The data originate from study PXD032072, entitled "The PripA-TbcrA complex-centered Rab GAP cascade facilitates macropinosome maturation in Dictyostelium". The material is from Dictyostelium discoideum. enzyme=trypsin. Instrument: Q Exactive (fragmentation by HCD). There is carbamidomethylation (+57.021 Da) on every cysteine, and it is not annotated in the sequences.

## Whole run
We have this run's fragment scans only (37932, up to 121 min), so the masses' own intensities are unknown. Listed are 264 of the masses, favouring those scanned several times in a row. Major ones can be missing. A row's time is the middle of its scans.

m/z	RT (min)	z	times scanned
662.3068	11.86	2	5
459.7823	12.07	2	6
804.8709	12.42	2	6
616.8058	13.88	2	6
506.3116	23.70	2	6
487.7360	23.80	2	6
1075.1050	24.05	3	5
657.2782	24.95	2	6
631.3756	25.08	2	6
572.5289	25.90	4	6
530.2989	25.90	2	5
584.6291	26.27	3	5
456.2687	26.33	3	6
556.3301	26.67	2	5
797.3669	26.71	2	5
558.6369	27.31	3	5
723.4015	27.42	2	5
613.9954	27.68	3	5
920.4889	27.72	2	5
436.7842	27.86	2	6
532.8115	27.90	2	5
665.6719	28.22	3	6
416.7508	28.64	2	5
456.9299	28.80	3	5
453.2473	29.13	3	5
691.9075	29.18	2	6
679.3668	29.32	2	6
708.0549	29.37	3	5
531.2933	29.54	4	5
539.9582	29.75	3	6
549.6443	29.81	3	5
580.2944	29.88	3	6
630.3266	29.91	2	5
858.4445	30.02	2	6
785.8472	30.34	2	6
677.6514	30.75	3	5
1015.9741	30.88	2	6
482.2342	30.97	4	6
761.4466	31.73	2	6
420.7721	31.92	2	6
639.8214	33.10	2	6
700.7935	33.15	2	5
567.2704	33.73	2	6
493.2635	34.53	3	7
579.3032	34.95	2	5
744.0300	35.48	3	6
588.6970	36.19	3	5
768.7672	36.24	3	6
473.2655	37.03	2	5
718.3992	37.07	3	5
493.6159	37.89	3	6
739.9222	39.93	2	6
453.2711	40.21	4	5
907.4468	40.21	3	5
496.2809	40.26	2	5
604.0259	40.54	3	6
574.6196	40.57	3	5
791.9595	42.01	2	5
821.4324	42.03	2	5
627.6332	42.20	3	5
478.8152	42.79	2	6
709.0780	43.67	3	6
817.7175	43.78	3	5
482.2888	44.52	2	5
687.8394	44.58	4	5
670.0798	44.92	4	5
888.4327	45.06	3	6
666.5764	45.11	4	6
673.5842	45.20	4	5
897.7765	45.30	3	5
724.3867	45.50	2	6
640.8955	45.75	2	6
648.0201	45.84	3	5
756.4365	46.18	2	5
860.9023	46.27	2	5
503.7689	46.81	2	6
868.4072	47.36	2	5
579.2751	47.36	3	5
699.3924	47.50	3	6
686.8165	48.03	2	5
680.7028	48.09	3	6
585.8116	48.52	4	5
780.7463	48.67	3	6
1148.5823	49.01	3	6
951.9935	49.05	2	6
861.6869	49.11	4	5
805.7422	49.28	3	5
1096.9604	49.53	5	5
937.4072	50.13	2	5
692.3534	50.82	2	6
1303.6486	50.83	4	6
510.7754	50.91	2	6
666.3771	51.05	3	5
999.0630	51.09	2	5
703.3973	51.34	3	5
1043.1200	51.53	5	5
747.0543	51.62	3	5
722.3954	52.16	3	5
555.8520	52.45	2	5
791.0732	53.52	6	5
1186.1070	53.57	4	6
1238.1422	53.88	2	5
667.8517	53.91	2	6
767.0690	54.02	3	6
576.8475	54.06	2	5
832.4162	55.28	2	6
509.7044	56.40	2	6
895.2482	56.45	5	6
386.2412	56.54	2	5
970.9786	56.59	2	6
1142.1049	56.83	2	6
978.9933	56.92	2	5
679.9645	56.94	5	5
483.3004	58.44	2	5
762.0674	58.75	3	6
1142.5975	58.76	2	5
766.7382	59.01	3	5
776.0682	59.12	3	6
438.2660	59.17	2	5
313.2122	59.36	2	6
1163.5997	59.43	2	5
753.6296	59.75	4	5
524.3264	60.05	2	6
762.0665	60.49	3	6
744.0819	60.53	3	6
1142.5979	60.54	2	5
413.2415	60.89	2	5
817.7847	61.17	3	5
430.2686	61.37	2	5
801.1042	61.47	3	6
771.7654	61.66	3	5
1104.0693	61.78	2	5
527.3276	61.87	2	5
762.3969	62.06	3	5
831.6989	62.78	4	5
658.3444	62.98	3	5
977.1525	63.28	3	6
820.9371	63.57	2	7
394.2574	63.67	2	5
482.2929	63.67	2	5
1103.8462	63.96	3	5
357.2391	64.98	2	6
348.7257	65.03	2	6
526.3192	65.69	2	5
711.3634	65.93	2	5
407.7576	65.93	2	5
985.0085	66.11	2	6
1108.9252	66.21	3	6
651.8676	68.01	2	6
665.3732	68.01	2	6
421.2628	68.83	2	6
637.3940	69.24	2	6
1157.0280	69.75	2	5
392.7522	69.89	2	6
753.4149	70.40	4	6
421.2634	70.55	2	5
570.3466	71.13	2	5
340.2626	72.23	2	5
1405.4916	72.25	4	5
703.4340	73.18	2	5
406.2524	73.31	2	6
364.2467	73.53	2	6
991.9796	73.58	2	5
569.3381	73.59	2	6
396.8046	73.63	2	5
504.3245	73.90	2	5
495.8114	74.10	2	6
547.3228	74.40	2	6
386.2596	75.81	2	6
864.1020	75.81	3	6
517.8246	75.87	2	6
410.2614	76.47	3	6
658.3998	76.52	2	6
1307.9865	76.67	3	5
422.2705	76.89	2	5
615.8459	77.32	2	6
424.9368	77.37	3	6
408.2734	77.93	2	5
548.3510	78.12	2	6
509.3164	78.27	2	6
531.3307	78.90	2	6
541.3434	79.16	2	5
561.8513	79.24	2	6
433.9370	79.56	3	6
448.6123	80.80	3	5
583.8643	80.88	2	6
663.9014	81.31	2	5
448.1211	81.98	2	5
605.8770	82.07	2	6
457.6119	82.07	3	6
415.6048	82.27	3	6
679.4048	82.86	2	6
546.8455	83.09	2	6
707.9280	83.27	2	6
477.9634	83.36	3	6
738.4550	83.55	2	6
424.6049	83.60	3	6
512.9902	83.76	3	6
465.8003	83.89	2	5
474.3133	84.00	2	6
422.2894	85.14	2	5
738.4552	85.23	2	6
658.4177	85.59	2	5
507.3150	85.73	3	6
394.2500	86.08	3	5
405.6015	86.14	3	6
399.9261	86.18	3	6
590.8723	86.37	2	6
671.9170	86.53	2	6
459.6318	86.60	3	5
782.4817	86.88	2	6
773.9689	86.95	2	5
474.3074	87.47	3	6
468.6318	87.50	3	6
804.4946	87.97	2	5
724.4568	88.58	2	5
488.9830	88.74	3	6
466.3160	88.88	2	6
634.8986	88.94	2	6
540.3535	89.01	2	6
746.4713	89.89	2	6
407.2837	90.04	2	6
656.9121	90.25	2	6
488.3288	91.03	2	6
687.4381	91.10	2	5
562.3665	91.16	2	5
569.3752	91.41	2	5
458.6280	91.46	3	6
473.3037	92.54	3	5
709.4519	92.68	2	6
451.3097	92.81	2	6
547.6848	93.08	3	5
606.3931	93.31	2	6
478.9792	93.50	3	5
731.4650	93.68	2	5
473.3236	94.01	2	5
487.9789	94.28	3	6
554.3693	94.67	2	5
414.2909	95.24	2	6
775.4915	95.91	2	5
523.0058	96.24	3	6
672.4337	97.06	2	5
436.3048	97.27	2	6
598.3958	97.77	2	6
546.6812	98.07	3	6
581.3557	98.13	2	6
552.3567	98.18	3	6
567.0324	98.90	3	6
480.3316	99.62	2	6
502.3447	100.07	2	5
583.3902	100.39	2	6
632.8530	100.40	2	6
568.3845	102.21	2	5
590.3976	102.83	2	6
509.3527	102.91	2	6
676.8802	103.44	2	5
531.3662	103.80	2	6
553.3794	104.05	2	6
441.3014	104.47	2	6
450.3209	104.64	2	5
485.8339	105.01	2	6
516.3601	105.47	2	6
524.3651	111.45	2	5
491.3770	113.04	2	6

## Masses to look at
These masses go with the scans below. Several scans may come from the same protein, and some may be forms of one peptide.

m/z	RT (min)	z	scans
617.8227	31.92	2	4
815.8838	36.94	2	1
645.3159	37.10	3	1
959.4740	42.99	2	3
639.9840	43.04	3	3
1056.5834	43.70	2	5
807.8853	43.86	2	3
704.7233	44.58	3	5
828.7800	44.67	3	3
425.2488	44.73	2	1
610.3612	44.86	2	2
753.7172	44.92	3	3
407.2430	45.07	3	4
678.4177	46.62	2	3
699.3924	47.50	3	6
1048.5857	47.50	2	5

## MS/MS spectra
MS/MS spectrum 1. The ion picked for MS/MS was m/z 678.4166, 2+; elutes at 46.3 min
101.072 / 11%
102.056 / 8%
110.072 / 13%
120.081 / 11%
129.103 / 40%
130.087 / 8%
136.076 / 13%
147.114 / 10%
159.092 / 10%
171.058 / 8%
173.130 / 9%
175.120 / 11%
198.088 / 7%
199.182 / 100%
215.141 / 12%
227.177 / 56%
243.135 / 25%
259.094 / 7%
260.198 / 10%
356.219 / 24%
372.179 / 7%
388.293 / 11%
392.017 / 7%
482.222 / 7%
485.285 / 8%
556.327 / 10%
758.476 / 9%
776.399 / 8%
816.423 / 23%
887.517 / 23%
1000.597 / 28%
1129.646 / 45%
Candidate: ILELEEQLKLK (high)
Protein: PH domain-containing protein DDB_G0275795 (DDB_G0275795, Q1ZXL0)
Ion assignments: y1 = 147.114, y2 = 260.198, y3 = 388.293, y6 = 758.476, y7 = 887.517, y8 = 1000.597, y9 = 1129.646, b2 = 227.177, b3 = 356.219, y1-H2O = 129.103, y1-NH3 = 130.087, y9-H2O++ = 556.327, a2 = 199.182, internal-LE-CO = 215.141, internal-LE = 243.135, internal-EE = 259.094, internal-ELE = 372.179, immonium Q = 101.072, immonium E = 102.056

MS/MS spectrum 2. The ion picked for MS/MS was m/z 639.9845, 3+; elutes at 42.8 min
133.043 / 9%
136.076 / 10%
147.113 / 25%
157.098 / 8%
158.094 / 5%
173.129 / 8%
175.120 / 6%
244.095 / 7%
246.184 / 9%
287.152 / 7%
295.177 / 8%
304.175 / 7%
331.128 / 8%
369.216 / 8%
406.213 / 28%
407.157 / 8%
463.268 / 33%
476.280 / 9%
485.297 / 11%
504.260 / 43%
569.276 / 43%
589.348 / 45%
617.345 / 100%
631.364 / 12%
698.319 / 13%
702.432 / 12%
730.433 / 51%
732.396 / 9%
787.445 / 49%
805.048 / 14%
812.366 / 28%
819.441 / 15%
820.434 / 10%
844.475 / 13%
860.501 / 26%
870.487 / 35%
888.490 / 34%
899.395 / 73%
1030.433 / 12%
Candidate: FREAIIGTMSNEYCVK (high)
Protein: PH domain-containing protein DDB_G0275795 (DDB_G0275795, Q1ZXL0)
Ion assignments: y1 = 147.113, y2 = 246.184, y3 = 406.213, y4 = 569.276, y5 = 698.319, y6 = 812.366, y7 = 899.395, y8 = 1030.433, b2 = 304.175, b4 = 504.260, b5 = 617.345, b6 = 730.433, b7 = 787.445, b8 = 888.490, b2-NH3 = 287.152, b8-H2O = 870.487, a5 = 589.348, a6 = 702.432, a8 = 860.501, internal-NE = 244.095, internal-SNE = 331.128, internal-NEY = 407.157, immonium C(cam) = 133.043, immonium Y = 136.076

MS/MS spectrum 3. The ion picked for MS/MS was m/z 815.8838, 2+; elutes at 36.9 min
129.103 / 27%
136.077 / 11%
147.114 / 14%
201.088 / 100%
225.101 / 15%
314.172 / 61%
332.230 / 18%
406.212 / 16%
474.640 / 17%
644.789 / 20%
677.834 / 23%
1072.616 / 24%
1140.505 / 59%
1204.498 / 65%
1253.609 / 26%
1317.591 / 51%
Candidate: EAIIGTM(ox)SNEYCVK (fairly high)
Protein: PH domain-containing protein DDB_G0275795 (DDB_G0275795, Q1ZXL0)
Ion assignments: y1 = 147.114, y3 = 406.212, y10 = 1204.498, y11 = 1317.591, b2 = 201.088, b3 = 314.172, y1-H2O = 129.103, y10-CH4SO = 1140.505, immonium Y = 136.077

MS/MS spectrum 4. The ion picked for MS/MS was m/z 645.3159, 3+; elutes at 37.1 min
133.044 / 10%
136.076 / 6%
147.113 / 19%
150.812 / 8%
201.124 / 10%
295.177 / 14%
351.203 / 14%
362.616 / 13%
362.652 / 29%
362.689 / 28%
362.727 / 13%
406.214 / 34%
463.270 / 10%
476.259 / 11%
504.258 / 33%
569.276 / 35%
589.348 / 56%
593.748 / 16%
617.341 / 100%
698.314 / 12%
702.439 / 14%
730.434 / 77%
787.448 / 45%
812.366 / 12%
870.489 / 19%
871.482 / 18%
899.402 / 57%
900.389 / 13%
Against scan 2, the neutral mass is about 15.99 Da heavier. The peaks in common include that scan's b6, b7, y1, y3, y4, y5, y6 and y7.
Candidate: FREAIIGTM(ox)SNEYCVK (high)
Protein: PH domain-containing protein DDB_G0275795 (DDB_G0275795, Q1ZXL0)
Ion assignments: y1 = 147.113, y3 = 406.214, y4 = 569.276, y5 = 698.314, y6 = 812.366, y7 = 899.402, b4 = 504.258, b5 = 617.341, b6 = 730.434, b7 = 787.448, y10-H2O++ = 593.748, b8-H2O = 870.489, b8-NH3 = 871.482, a5 = 589.348, immonium C(cam) = 133.044, immonium Y = 136.076

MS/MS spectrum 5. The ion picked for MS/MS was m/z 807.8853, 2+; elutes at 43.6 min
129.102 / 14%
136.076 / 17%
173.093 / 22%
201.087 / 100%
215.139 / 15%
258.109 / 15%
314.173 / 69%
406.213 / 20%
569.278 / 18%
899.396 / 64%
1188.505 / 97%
Relative to scan 3, this peptide measures about 16.00 Da lighter. Recurring here: scan 3's b2, b3 and y3. Shifted by that mass: that scan's y10 to 1188.505.
Candidate: EAIIGTMSNEYCVK (fairly high)
Protein: PH domain-containing protein DDB_G0275795 (DDB_G0275795, Q1ZXL0)
Ion assignments: y3 = 406.213, y4 = 569.278, y7 = 899.396, y10 = 1188.505, b2 = 201.087, b3 = 314.173, y1-H2O = 129.102, a2 = 173.093, immonium Y = 136.076

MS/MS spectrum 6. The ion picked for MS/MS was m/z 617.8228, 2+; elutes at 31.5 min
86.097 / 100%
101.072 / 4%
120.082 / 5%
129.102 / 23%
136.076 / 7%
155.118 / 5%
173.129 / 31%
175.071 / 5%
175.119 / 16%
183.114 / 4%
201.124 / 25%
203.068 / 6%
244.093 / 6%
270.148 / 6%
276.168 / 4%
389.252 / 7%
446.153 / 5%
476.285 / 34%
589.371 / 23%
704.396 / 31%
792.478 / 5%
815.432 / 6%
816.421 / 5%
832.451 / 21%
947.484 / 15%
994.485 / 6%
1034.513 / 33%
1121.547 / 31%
Candidate: LSSDQDISLTR (high)
Protein: Uncharacterized transmembrane protein SSD449 (DDB_G0285345, Q54ND0)
Ion assignments: y1 = 175.119, y2 = 276.168, y3 = 389.252, y4 = 476.285, y5 = 589.371, y6 = 704.396, y7 = 832.451, y8 = 947.484, y9 = 1034.513, y10 = 1121.547, b2 = 201.124, y7-NH3 = 815.432, b2-H2O = 183.114, b3-H2O = 270.148, a2 = 173.129, internal-SS = 175.071, internal-SD = 203.068, internal-DQ = 244.093, internal-SDQD = 446.153, immonium L/I = 86.097, immonium Q = 101.072

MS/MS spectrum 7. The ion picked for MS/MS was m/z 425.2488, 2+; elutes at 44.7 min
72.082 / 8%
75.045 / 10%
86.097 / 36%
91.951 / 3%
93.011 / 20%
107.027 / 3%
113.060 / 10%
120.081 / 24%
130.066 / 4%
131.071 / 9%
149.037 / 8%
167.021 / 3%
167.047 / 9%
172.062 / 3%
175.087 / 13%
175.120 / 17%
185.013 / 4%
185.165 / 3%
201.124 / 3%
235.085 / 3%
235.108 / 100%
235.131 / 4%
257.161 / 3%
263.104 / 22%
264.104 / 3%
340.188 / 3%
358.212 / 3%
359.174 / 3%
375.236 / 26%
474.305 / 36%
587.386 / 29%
Candidate: DFLVTVR (fairly high)
Protein: Large ribosomal subunit protein eL38 (rpl38, Q55GJ7)
Ion assignments: y1 = 175.120, y3 = 375.236, y4 = 474.305, y5 = 587.386, b2 = 263.104, y2-NH3 = 257.161, y3-NH3 = 358.212, a2 = 235.108, internal-VT = 201.124, immonium V = 72.082, immonium L/I = 86.097, immonium F = 120.081

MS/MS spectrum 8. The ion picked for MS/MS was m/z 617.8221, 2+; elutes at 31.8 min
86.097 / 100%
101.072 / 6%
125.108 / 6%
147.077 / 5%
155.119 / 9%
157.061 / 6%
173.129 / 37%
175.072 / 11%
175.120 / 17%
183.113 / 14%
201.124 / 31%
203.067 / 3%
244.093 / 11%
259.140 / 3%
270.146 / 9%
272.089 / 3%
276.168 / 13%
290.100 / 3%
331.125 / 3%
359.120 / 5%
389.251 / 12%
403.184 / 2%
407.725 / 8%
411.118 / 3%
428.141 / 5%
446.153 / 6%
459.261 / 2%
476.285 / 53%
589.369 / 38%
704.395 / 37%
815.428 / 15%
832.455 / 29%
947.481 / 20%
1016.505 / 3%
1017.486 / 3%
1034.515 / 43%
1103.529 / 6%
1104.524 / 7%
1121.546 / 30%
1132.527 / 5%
Same precursor as scan 6 and at about the same time. The peaks in common include that scan's y3, y4, y5, y6, y7, y8, y9 and y10.
Candidate: LSSDQDISLTR (high)
Protein: Uncharacterized transmembrane protein SSD449 (DDB_G0285345, Q54ND0)
Ion assignments: y1 = 175.120, y2 = 276.168, y3 = 389.251, y4 = 476.285, y5 = 589.369, y6 = 704.395, y7 = 832.455, y8 = 947.481, y9 = 1034.515, y10 = 1121.546, b2 = 201.124, b4 = 403.184, y2-NH3 = 259.140, y4-NH3 = 459.261, y7-NH3 = 815.428, y7-H2O++ = 407.725, y9-H2O = 1016.505, y9-NH3 = 1017.486, y10-H2O = 1103.529, y10-NH3 = 1104.524, b2-H2O = 183.113, b3-H2O = 270.146, a2 = 173.129, internal-SS-CO = 147.077, internal-SS-H2O = 157.061, internal-SS = 175.072, internal-SD = 203.067, internal-DQ = 244.093, internal-SSD-H2O = 272.089, internal-SSD = 290.100, internal-SDQ = 331.125, internal-DQD = 359.120, internal-SDQD = 446.153, immonium L/I = 86.097, immonium Q = 101.072

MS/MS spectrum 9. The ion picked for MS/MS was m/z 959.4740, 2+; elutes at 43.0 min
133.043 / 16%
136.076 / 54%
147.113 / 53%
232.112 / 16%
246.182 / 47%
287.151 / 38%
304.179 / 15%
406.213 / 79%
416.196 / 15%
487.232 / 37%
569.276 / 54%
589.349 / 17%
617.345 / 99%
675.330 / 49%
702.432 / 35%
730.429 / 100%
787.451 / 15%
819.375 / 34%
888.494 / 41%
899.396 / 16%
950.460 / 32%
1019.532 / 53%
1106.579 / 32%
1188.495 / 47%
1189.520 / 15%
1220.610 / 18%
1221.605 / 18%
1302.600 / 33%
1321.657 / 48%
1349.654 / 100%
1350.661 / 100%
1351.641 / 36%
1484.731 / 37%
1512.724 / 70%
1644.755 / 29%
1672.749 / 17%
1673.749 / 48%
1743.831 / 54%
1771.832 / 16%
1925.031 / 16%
Same neutral mass as scan 2, in a different charge state and at about the same time. The peaks in common include scan 2's b6, b7, b8, y1, y2, y3, y4 and y7.
Candidate: FREAIIGTMSNEYCVK (high)
Protein: PH domain-containing protein DDB_G0275795 (DDB_G0275795, Q1ZXL0)
Ion assignments: y1 = 147.113, y2 = 246.182, y3 = 406.213, y4 = 569.276, y7 = 899.396, y10 = 1188.495, b2 = 304.179, b5 = 617.345, b6 = 730.429, b7 = 787.451, b8 = 888.494, b9 = 1019.532, b10 = 1106.579, b11 = 1220.610, b12 = 1349.654, b12++ = 675.330, b13 = 1512.724, b14 = 1672.749, b15 = 1771.832, b2-NH3 = 287.151, b3-NH3 = 416.196, b4-NH3 = 487.232, a5 = 589.349, a6 = 702.432, a12 = 1321.657, a13 = 1484.731, a14 = 1644.755, a15 = 1743.831, prec-H2O++ = 950.460, immonium C(cam) = 133.043, immonium Y = 136.076, b11 isotope = 1221.605, b12 isotope = 1350.661

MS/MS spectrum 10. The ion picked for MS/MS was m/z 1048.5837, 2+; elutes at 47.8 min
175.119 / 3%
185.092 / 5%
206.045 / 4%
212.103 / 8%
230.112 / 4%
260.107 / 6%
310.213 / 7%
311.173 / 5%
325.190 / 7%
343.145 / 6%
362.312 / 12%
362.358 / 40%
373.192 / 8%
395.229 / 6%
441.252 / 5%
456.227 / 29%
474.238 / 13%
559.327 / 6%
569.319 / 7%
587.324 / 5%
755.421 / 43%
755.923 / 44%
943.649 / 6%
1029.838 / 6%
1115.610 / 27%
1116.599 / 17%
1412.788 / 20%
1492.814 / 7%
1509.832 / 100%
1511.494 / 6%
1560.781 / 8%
Candidate: LMQTLPPSIPTVQVDSNKK (fairly high)
Protein: Large ribosomal subunit protein eL38 (rpl38, Q55GJ7)
Ion assignments: y10 = 1115.610, y13 = 1412.788, y14 = 1509.832, y14++ = 755.421, b3 = 373.192, b4 = 474.238, b5 = 587.324, y14-NH3 = 1492.814, b4-H2O = 456.227, b5-H2O = 569.319, a5 = 559.327, internal-PS = 185.092, internal-QT-H2O = 212.103, internal-QT = 230.112, internal-MQ = 260.107, internal-LPPS = 395.229, y14++ isotope = 755.923

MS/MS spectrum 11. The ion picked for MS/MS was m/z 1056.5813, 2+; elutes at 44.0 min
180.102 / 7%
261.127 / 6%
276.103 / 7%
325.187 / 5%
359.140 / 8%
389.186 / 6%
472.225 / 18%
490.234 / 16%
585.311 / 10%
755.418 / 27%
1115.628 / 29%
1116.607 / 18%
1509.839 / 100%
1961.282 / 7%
Against scan 10, the neutral mass is about 16.00 Da heavier. The peaks in common include that scan's y14 and y14++. Shifted by that mass: that scan's b3 to 389.186, b4 to 490.234.
Candidate: LM(ox)QTLPPSIPTVQVDSNKK (fairly high)
Protein: Large ribosomal subunit protein eL38 (rpl38, Q55GJ7)
Ion assignments: y14 = 1509.839, y14++ = 755.418, b2 = 261.127, b3 = 389.186, b4 = 490.234, b3-CH4SO = 325.187, b4-H2O = 472.225, b5-H2O = 585.311, internal-M(ox)Q = 276.103

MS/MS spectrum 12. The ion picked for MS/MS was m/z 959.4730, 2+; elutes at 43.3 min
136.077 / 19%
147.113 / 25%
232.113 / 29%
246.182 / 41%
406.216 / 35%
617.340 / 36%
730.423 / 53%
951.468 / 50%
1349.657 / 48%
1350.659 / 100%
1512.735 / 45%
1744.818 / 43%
Same neutral mass as scan 2, at another charge. The peaks in common include scan 2's b5, b6, y1, y2 and y3.
Candidate: FREAIIGTMSNEYCVK (fairly high)
Protein: PH domain-containing protein DDB_G0275795 (DDB_G0275795, Q1ZXL0)
Ion assignments: y1 = 147.113, y2 = 246.182, y3 = 406.216, b5 = 617.340, b6 = 730.423, b12 = 1349.657, b13 = 1512.735, immonium Y = 136.077

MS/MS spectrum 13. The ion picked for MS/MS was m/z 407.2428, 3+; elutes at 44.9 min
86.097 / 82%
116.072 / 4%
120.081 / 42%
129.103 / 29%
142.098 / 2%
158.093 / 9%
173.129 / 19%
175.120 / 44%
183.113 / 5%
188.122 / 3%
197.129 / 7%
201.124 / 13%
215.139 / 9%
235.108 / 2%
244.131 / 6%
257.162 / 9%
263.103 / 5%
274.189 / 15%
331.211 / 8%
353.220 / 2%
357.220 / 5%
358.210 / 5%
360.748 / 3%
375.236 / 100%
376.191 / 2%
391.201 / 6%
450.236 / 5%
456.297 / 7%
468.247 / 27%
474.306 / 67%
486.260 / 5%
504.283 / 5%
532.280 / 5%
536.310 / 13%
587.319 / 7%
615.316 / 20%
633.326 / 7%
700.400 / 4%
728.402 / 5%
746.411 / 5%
Compared with scan 7, the neutral mass is about 370.22 Da heavier. Shared peaks include scan 7's y1, y3 and y4. Shifted by that mass: that scan's b2 to 633.326 (b5 here).
Candidate: EIKDFLVTVR (high)
Protein: Large ribosomal subunit protein eL38 (rpl38, Q55GJ7)
Ion assignments: y1 = 175.120, y2 = 274.189, y3 = 375.236, y3++ = 188.122, y4 = 474.306, b4 = 486.260, b5 = 633.326, b6 = 746.411, y1-NH3 = 158.093, y2-NH3 = 257.162, y3-NH3 = 358.210, y4-H2O = 456.297, b3-H2O = 353.220, b4-H2O = 468.247, b5-H2O = 615.316, b6-H2O = 728.402, a2 = 215.139, internal-VT-CO = 173.129, internal-VT-H2O = 183.113, internal-VT = 201.124, internal-DF-CO = 235.108, internal-KD = 244.131, internal-DF = 263.103, internal-DFL = 376.191, internal-KDF = 391.201, internal-IKDF = 504.283, immonium L/I = 86.097, immonium F = 120.081

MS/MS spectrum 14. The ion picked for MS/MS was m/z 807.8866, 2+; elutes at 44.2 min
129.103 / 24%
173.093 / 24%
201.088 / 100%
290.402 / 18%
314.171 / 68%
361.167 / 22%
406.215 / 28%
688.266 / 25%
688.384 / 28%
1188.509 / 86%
The same precursor as scan 5. Recurring here: scan 5's b2, b3, y3 and y10.
Candidate: EAIIGTMSNEYCVK (fairly high)
Protein: PH domain-containing protein DDB_G0275795 (DDB_G0275795, Q1ZXL0)
Ion assignments: y3 = 406.215, y10 = 1188.509, b2 = 201.088, b3 = 314.171, y1-H2O = 129.103, a2 = 173.093

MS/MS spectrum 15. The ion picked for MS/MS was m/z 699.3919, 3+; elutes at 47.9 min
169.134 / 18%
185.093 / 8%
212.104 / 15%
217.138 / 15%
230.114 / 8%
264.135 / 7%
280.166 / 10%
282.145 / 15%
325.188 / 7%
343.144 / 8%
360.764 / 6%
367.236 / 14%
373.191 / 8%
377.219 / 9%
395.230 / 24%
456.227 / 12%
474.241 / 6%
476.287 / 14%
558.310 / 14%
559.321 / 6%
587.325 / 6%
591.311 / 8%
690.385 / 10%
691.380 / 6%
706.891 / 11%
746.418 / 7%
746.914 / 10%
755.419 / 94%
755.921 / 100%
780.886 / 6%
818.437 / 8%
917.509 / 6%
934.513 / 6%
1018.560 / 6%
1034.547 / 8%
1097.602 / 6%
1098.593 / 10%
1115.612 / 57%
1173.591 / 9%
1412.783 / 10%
The same neutral mass as scan 10, in a different charge state and at about the same time. The peaks in common include that scan's b3, b4, b5, y10, y13 and y14++.
Candidate: LMQTLPPSIPTVQVDSNKK (high)
Protein: Large ribosomal subunit protein eL38 (rpl38, Q55GJ7)
Ion assignments: y4 = 476.287, y5 = 591.311, y6 = 690.385, y7 = 818.437, y8 = 917.509, y9 = 1018.560, y10 = 1115.612, y10++ = 558.310, y13 = 1412.783, y13++ = 706.891, y14++ = 755.419, b3 = 373.191, b4 = 474.241, b5 = 587.325, y10-H2O = 1097.602, y10-NH3 = 1098.593, y14-H2O++ = 746.418, y14-NH3++ = 746.914, b4-H2O = 456.227, a2 = 217.138, internal-PS = 185.093, internal-QT-H2O = 212.104, internal-QT = 230.114, internal-PPS-H2O = 264.135, internal-PPS = 282.145, internal-LPPS = 395.230, y14++ isotope = 755.921

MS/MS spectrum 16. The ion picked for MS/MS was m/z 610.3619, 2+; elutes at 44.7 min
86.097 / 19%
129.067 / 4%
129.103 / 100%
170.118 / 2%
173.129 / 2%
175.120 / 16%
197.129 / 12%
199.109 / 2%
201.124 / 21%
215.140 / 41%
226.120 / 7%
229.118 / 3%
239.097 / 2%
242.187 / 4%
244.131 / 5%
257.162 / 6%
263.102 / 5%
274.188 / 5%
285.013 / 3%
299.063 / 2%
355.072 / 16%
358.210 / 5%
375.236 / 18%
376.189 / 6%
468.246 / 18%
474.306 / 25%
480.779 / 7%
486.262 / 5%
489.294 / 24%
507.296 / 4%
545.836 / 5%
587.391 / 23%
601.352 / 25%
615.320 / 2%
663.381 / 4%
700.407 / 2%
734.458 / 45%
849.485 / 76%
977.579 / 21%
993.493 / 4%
Same neutral mass as scan 13, at another charge and at about the same time. The peaks in common include that scan's b4, y1, y2, y3 and y4.
Candidate: EIKDFLVTVR (high)
Protein: Large ribosomal subunit protein eL38 (rpl38, Q55GJ7)
Ion assignments: y1 = 175.120, y2 = 274.188, y3 = 375.236, y4 = 474.306, y5 = 587.391, y6 = 734.458, y7 = 849.485, y8 = 977.579, y8++ = 489.294, y9++ = 545.836, b4 = 486.262, y2-NH3 = 257.162, y3-NH3 = 358.210, y8-NH3++ = 480.779, b4-H2O = 468.246, b5-H2O = 615.320, a2 = 215.140, prec-H2O++ = 601.352, internal-VT-CO = 173.129, internal-VT = 201.124, internal-IK = 242.187, internal-KD = 244.131, internal-DF = 263.102, internal-DFL = 376.189, immonium L/I = 86.097

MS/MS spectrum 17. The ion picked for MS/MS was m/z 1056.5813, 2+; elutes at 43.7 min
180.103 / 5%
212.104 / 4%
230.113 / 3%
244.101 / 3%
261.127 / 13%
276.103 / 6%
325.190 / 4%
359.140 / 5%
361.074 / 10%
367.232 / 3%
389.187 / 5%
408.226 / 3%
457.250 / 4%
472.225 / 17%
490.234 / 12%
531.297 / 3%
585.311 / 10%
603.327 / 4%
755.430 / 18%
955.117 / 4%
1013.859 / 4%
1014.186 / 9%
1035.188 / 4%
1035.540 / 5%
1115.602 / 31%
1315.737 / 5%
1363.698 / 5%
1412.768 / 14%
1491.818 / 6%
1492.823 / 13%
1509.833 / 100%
Same precursor as scan 11 and at about the same time. Shared peaks include that scan's b2, b3, b4, y14 and y14++.
Candidate: LM(ox)QTLPPSIPTVQVDSNKK (fairly high)
Protein: Large ribosomal subunit protein eL38 (rpl38, Q55GJ7)
Ion assignments: y10 = 1115.602, y12 = 1315.737, y13 = 1412.768, y14 = 1509.833, y14++ = 755.430, b2 = 261.127, b3 = 389.187, b4 = 490.234, b5 = 603.327, y14-H2O = 1491.818, y14-NH3 = 1492.823, b3-CH4SO = 325.190, b4-H2O = 472.225, b5-H2O = 585.311, internal-QT-H2O = 212.104, internal-QT = 230.113, internal-M(ox)Q = 276.103

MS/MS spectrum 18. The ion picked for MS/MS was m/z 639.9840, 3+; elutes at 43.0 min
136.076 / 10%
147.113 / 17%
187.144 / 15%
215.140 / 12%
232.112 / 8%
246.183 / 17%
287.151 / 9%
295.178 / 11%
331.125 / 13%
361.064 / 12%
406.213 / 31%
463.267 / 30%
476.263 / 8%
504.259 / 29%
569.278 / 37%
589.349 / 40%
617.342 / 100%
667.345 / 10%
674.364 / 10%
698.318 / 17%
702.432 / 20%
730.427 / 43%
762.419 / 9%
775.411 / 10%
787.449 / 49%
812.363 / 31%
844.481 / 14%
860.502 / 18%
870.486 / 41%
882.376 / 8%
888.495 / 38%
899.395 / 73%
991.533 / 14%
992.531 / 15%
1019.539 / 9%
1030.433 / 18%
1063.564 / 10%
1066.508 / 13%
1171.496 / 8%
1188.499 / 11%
The same neutral mass as scan 12, in a different charge state and at about the same time. Shared peaks include scan 12's b5, b6, y1, y2 and y3.
Candidate: FREAIIGTMSNEYCVK (high)
Protein: PH domain-containing protein DDB_G0275795 (DDB_G0275795, Q1ZXL0)
Ion assignments: y1 = 147.113, y2 = 246.183, y3 = 406.213, y4 = 569.278, y5 = 698.318, y6 = 812.363, y7 = 899.395, y8 = 1030.433, y10 = 1188.499, b4 = 504.259, b5 = 617.342, b6 = 730.427, b7 = 787.449, b8 = 888.495, b9 = 1019.539, y7-NH3 = 882.376, b2-NH3 = 287.151, b8-H2O = 870.486, a4 = 476.263, a5 = 589.349, a6 = 702.432, a8 = 860.502, internal-SNE = 331.125, immonium Y = 136.076

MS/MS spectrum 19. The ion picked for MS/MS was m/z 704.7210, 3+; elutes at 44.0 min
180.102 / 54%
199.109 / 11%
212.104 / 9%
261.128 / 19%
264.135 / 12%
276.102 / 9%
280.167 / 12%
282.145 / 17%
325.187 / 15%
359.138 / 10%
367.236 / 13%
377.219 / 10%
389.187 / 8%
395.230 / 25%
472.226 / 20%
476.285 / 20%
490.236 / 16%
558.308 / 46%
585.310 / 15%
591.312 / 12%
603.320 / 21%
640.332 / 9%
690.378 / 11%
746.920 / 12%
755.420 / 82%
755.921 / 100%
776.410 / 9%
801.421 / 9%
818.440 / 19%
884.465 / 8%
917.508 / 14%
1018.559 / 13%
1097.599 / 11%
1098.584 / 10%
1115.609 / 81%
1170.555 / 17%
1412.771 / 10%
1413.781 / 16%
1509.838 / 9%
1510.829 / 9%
Same neutral mass as scan 11, at another charge and at about the same time. Shared peaks include scan 11's b2, b3, b4, y14 and y14++.
Candidate: LM(ox)QTLPPSIPTVQVDSNKK (high)
Protein: Large ribosomal subunit protein eL38 (rpl38, Q55GJ7)
Ion assignments: y4 = 476.285, y5 = 591.312, y6 = 690.378, y7 = 818.440, y8 = 917.508, y9 = 1018.559, y10 = 1115.609, y10++ = 558.308, y13 = 1412.771, y14 = 1509.838, y14++ = 755.420, b2 = 261.128, b3 = 389.187, b4 = 490.236, b5 = 603.320, b8 = 884.465, y7-NH3 = 801.421, y10-H2O = 1097.599, y10-NH3 = 1098.584, b3-CH4SO = 325.187, b4-H2O = 472.226, b5-H2O = 585.310, internal-PT = 199.109, internal-PPS-H2O = 264.135, internal-M(ox)Q = 276.102, internal-PPS = 282.145, internal-LPPS = 395.230, internal-PTVQVD = 640.332, y14++ isotope = 755.921, y13 isotope = 1413.781, y14 isotope = 1510.829

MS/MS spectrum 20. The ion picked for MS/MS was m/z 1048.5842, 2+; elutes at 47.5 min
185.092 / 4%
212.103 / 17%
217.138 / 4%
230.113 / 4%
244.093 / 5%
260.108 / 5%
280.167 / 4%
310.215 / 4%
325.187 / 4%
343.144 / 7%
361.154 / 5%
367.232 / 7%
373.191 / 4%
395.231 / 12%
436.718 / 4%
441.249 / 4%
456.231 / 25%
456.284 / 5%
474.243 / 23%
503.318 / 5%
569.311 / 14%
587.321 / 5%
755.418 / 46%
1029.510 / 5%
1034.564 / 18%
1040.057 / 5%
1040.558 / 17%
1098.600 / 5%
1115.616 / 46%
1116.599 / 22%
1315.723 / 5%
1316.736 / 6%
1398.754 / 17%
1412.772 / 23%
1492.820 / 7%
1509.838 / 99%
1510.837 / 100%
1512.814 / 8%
Same neutral mass as scan 15, at another charge and at about the same time. The peaks in common include scan 15's b3, b4, b5, y10, y13 and y14++.
Candidate: LMQTLPPSIPTVQVDSNKK (fairly high)
Protein: Large ribosomal subunit protein eL38 (rpl38, Q55GJ7)
Ion assignments: y10 = 1115.616, y12 = 1315.723, y13 = 1412.772, y14 = 1509.838, y14++ = 755.418, b3 = 373.191, b4 = 474.243, b5 = 587.321, y10-NH3 = 1098.600, y14-NH3 = 1492.820, b4-H2O = 456.231, b5-H2O = 569.311, a2 = 217.138, prec-NH3++ = 1040.057, internal-PS = 185.092, internal-QT-H2O = 212.103, internal-QT = 230.113, internal-MQ = 260.108, internal-MQT-H2O = 343.144, internal-MQT = 361.154, internal-LPPS = 395.231, y12 isotope = 1316.736, y14 isotope = 1510.837

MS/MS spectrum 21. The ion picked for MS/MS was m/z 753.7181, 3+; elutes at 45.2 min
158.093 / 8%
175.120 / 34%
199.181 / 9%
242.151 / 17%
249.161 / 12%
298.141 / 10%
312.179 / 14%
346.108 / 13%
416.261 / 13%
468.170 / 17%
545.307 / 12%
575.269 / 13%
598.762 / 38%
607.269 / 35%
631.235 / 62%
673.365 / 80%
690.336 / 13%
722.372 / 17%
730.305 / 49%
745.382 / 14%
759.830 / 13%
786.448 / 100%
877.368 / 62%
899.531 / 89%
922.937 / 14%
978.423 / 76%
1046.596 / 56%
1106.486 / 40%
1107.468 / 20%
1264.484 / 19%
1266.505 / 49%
Candidate: ESM(ox)VAHQTQNAFLLQEIQR (fairly high)
Protein: PH domain-containing protein DDB_G0275795 (DDB_G0275795, Q1ZXL0)
Ion assignments: y1 = 175.120, y3 = 416.261, y4 = 545.307, y5 = 673.365, y6 = 786.448, y7 = 899.531, y8 = 1046.596, b11++ = 607.269, y1-NH3 = 158.093, b3-H2O = 346.108, b11-NH3++ = 598.762, internal-LQ = 242.151

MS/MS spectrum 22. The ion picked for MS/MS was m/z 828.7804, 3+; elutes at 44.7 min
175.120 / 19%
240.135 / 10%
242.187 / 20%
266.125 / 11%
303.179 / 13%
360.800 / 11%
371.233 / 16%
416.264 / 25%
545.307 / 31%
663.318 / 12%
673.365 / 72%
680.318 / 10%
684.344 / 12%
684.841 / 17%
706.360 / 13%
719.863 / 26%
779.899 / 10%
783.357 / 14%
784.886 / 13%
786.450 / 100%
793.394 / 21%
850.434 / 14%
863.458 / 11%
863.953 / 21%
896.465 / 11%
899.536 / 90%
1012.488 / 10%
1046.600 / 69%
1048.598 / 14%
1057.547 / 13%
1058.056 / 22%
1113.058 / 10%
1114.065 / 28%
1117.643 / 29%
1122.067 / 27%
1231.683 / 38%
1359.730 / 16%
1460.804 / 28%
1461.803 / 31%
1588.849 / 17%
Compared with scan 21, the neutral mass is about 225.19 Da heavier. Shared peaks include that scan's y1, y3, y4, y5, y6, y7 and y8. Moved by the same mass, divided by the ion's charge: scan 21's b11++ to 719.863 (b13++ here).
Candidate: IKESMVAHQTQNAFLLQEIQR (high)
Protein: PH domain-containing protein DDB_G0275795 (DDB_G0275795, Q1ZXL0)
Ion assignments: y1 = 175.120, y2 = 303.179, y3 = 416.264, y4 = 545.307, y5 = 673.365, y6 = 786.450, y7 = 899.536, y8 = 1046.600, y9 = 1117.643, y10 = 1231.683, y11 = 1359.730, y12 = 1460.804, y13 = 1588.849, y14++ = 863.458, y18++ = 1057.547, y19++ = 1122.067, b2 = 242.187, b3 = 371.233, b8 = 896.465, b12++ = 684.344, b13++ = 719.863, b14++ = 793.394, y19-H2O++ = 1113.058, b14-NH3++ = 784.886, internal-HQ = 266.125, b12++ isotope = 684.841, y14++ isotope = 863.953, y18++ isotope = 1058.056, y12 isotope = 1461.803

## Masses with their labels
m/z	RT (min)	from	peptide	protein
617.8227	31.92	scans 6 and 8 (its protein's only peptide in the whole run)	LSSDQDISLTR	DDB_G0285345 (rests on one peptide)
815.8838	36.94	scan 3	EAIIGTM(ox)SNEYCVK	DDB_G0275795
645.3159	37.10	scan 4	FREAIIGTM(ox)SNEYCVK	DDB_G0275795
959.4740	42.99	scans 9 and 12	FREAIIGTMSNEYCVK	DDB_G0275795
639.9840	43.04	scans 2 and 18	FREAIIGTMSNEYCVK	DDB_G0275795
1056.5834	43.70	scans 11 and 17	LM(ox)QTLPPSIPTVQVDSNKK	rpl38
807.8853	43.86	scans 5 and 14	EAIIGTMSNEYCVK	DDB_G0275795
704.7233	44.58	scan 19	LM(ox)QTLPPSIPTVQVDSNKK	rpl38
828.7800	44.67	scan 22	IKESMVAHQTQNAFLLQEIQR	DDB_G0275795
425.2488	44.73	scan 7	DFLVTVR	rpl38
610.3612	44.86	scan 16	EIKDFLVTVR	rpl38
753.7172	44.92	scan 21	ESM(ox)VAHQTQNAFLLQEIQR	DDB_G0275795
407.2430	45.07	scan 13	EIKDFLVTVR	rpl38
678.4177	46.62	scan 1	ILELEEQLKLK	DDB_G0275795
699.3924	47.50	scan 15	LMQTLPPSIPTVQVDSNKK	rpl38
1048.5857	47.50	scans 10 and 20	LMQTLPPSIPTVQVDSNKK	rpl38

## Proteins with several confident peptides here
- Scans 1, 2, 3, 4, 5, 9, 12, 14, 18, 21 and 22: 5 peptides of PH domain-containing protein DDB_G0275795 (DDB_G0275795, Q1ZXL0). These scans cover residues 604-614, 677-697 and 730-745 of its 808 residues.
- Scans 7, 10, 11, 13, 15, 16, 17, 19 and 20: 3 peptides of Large ribosomal subunit protein eL38 (rpl38, Q55GJ7). These scans cover residues 7-16 and 57-75 of its 75 residues.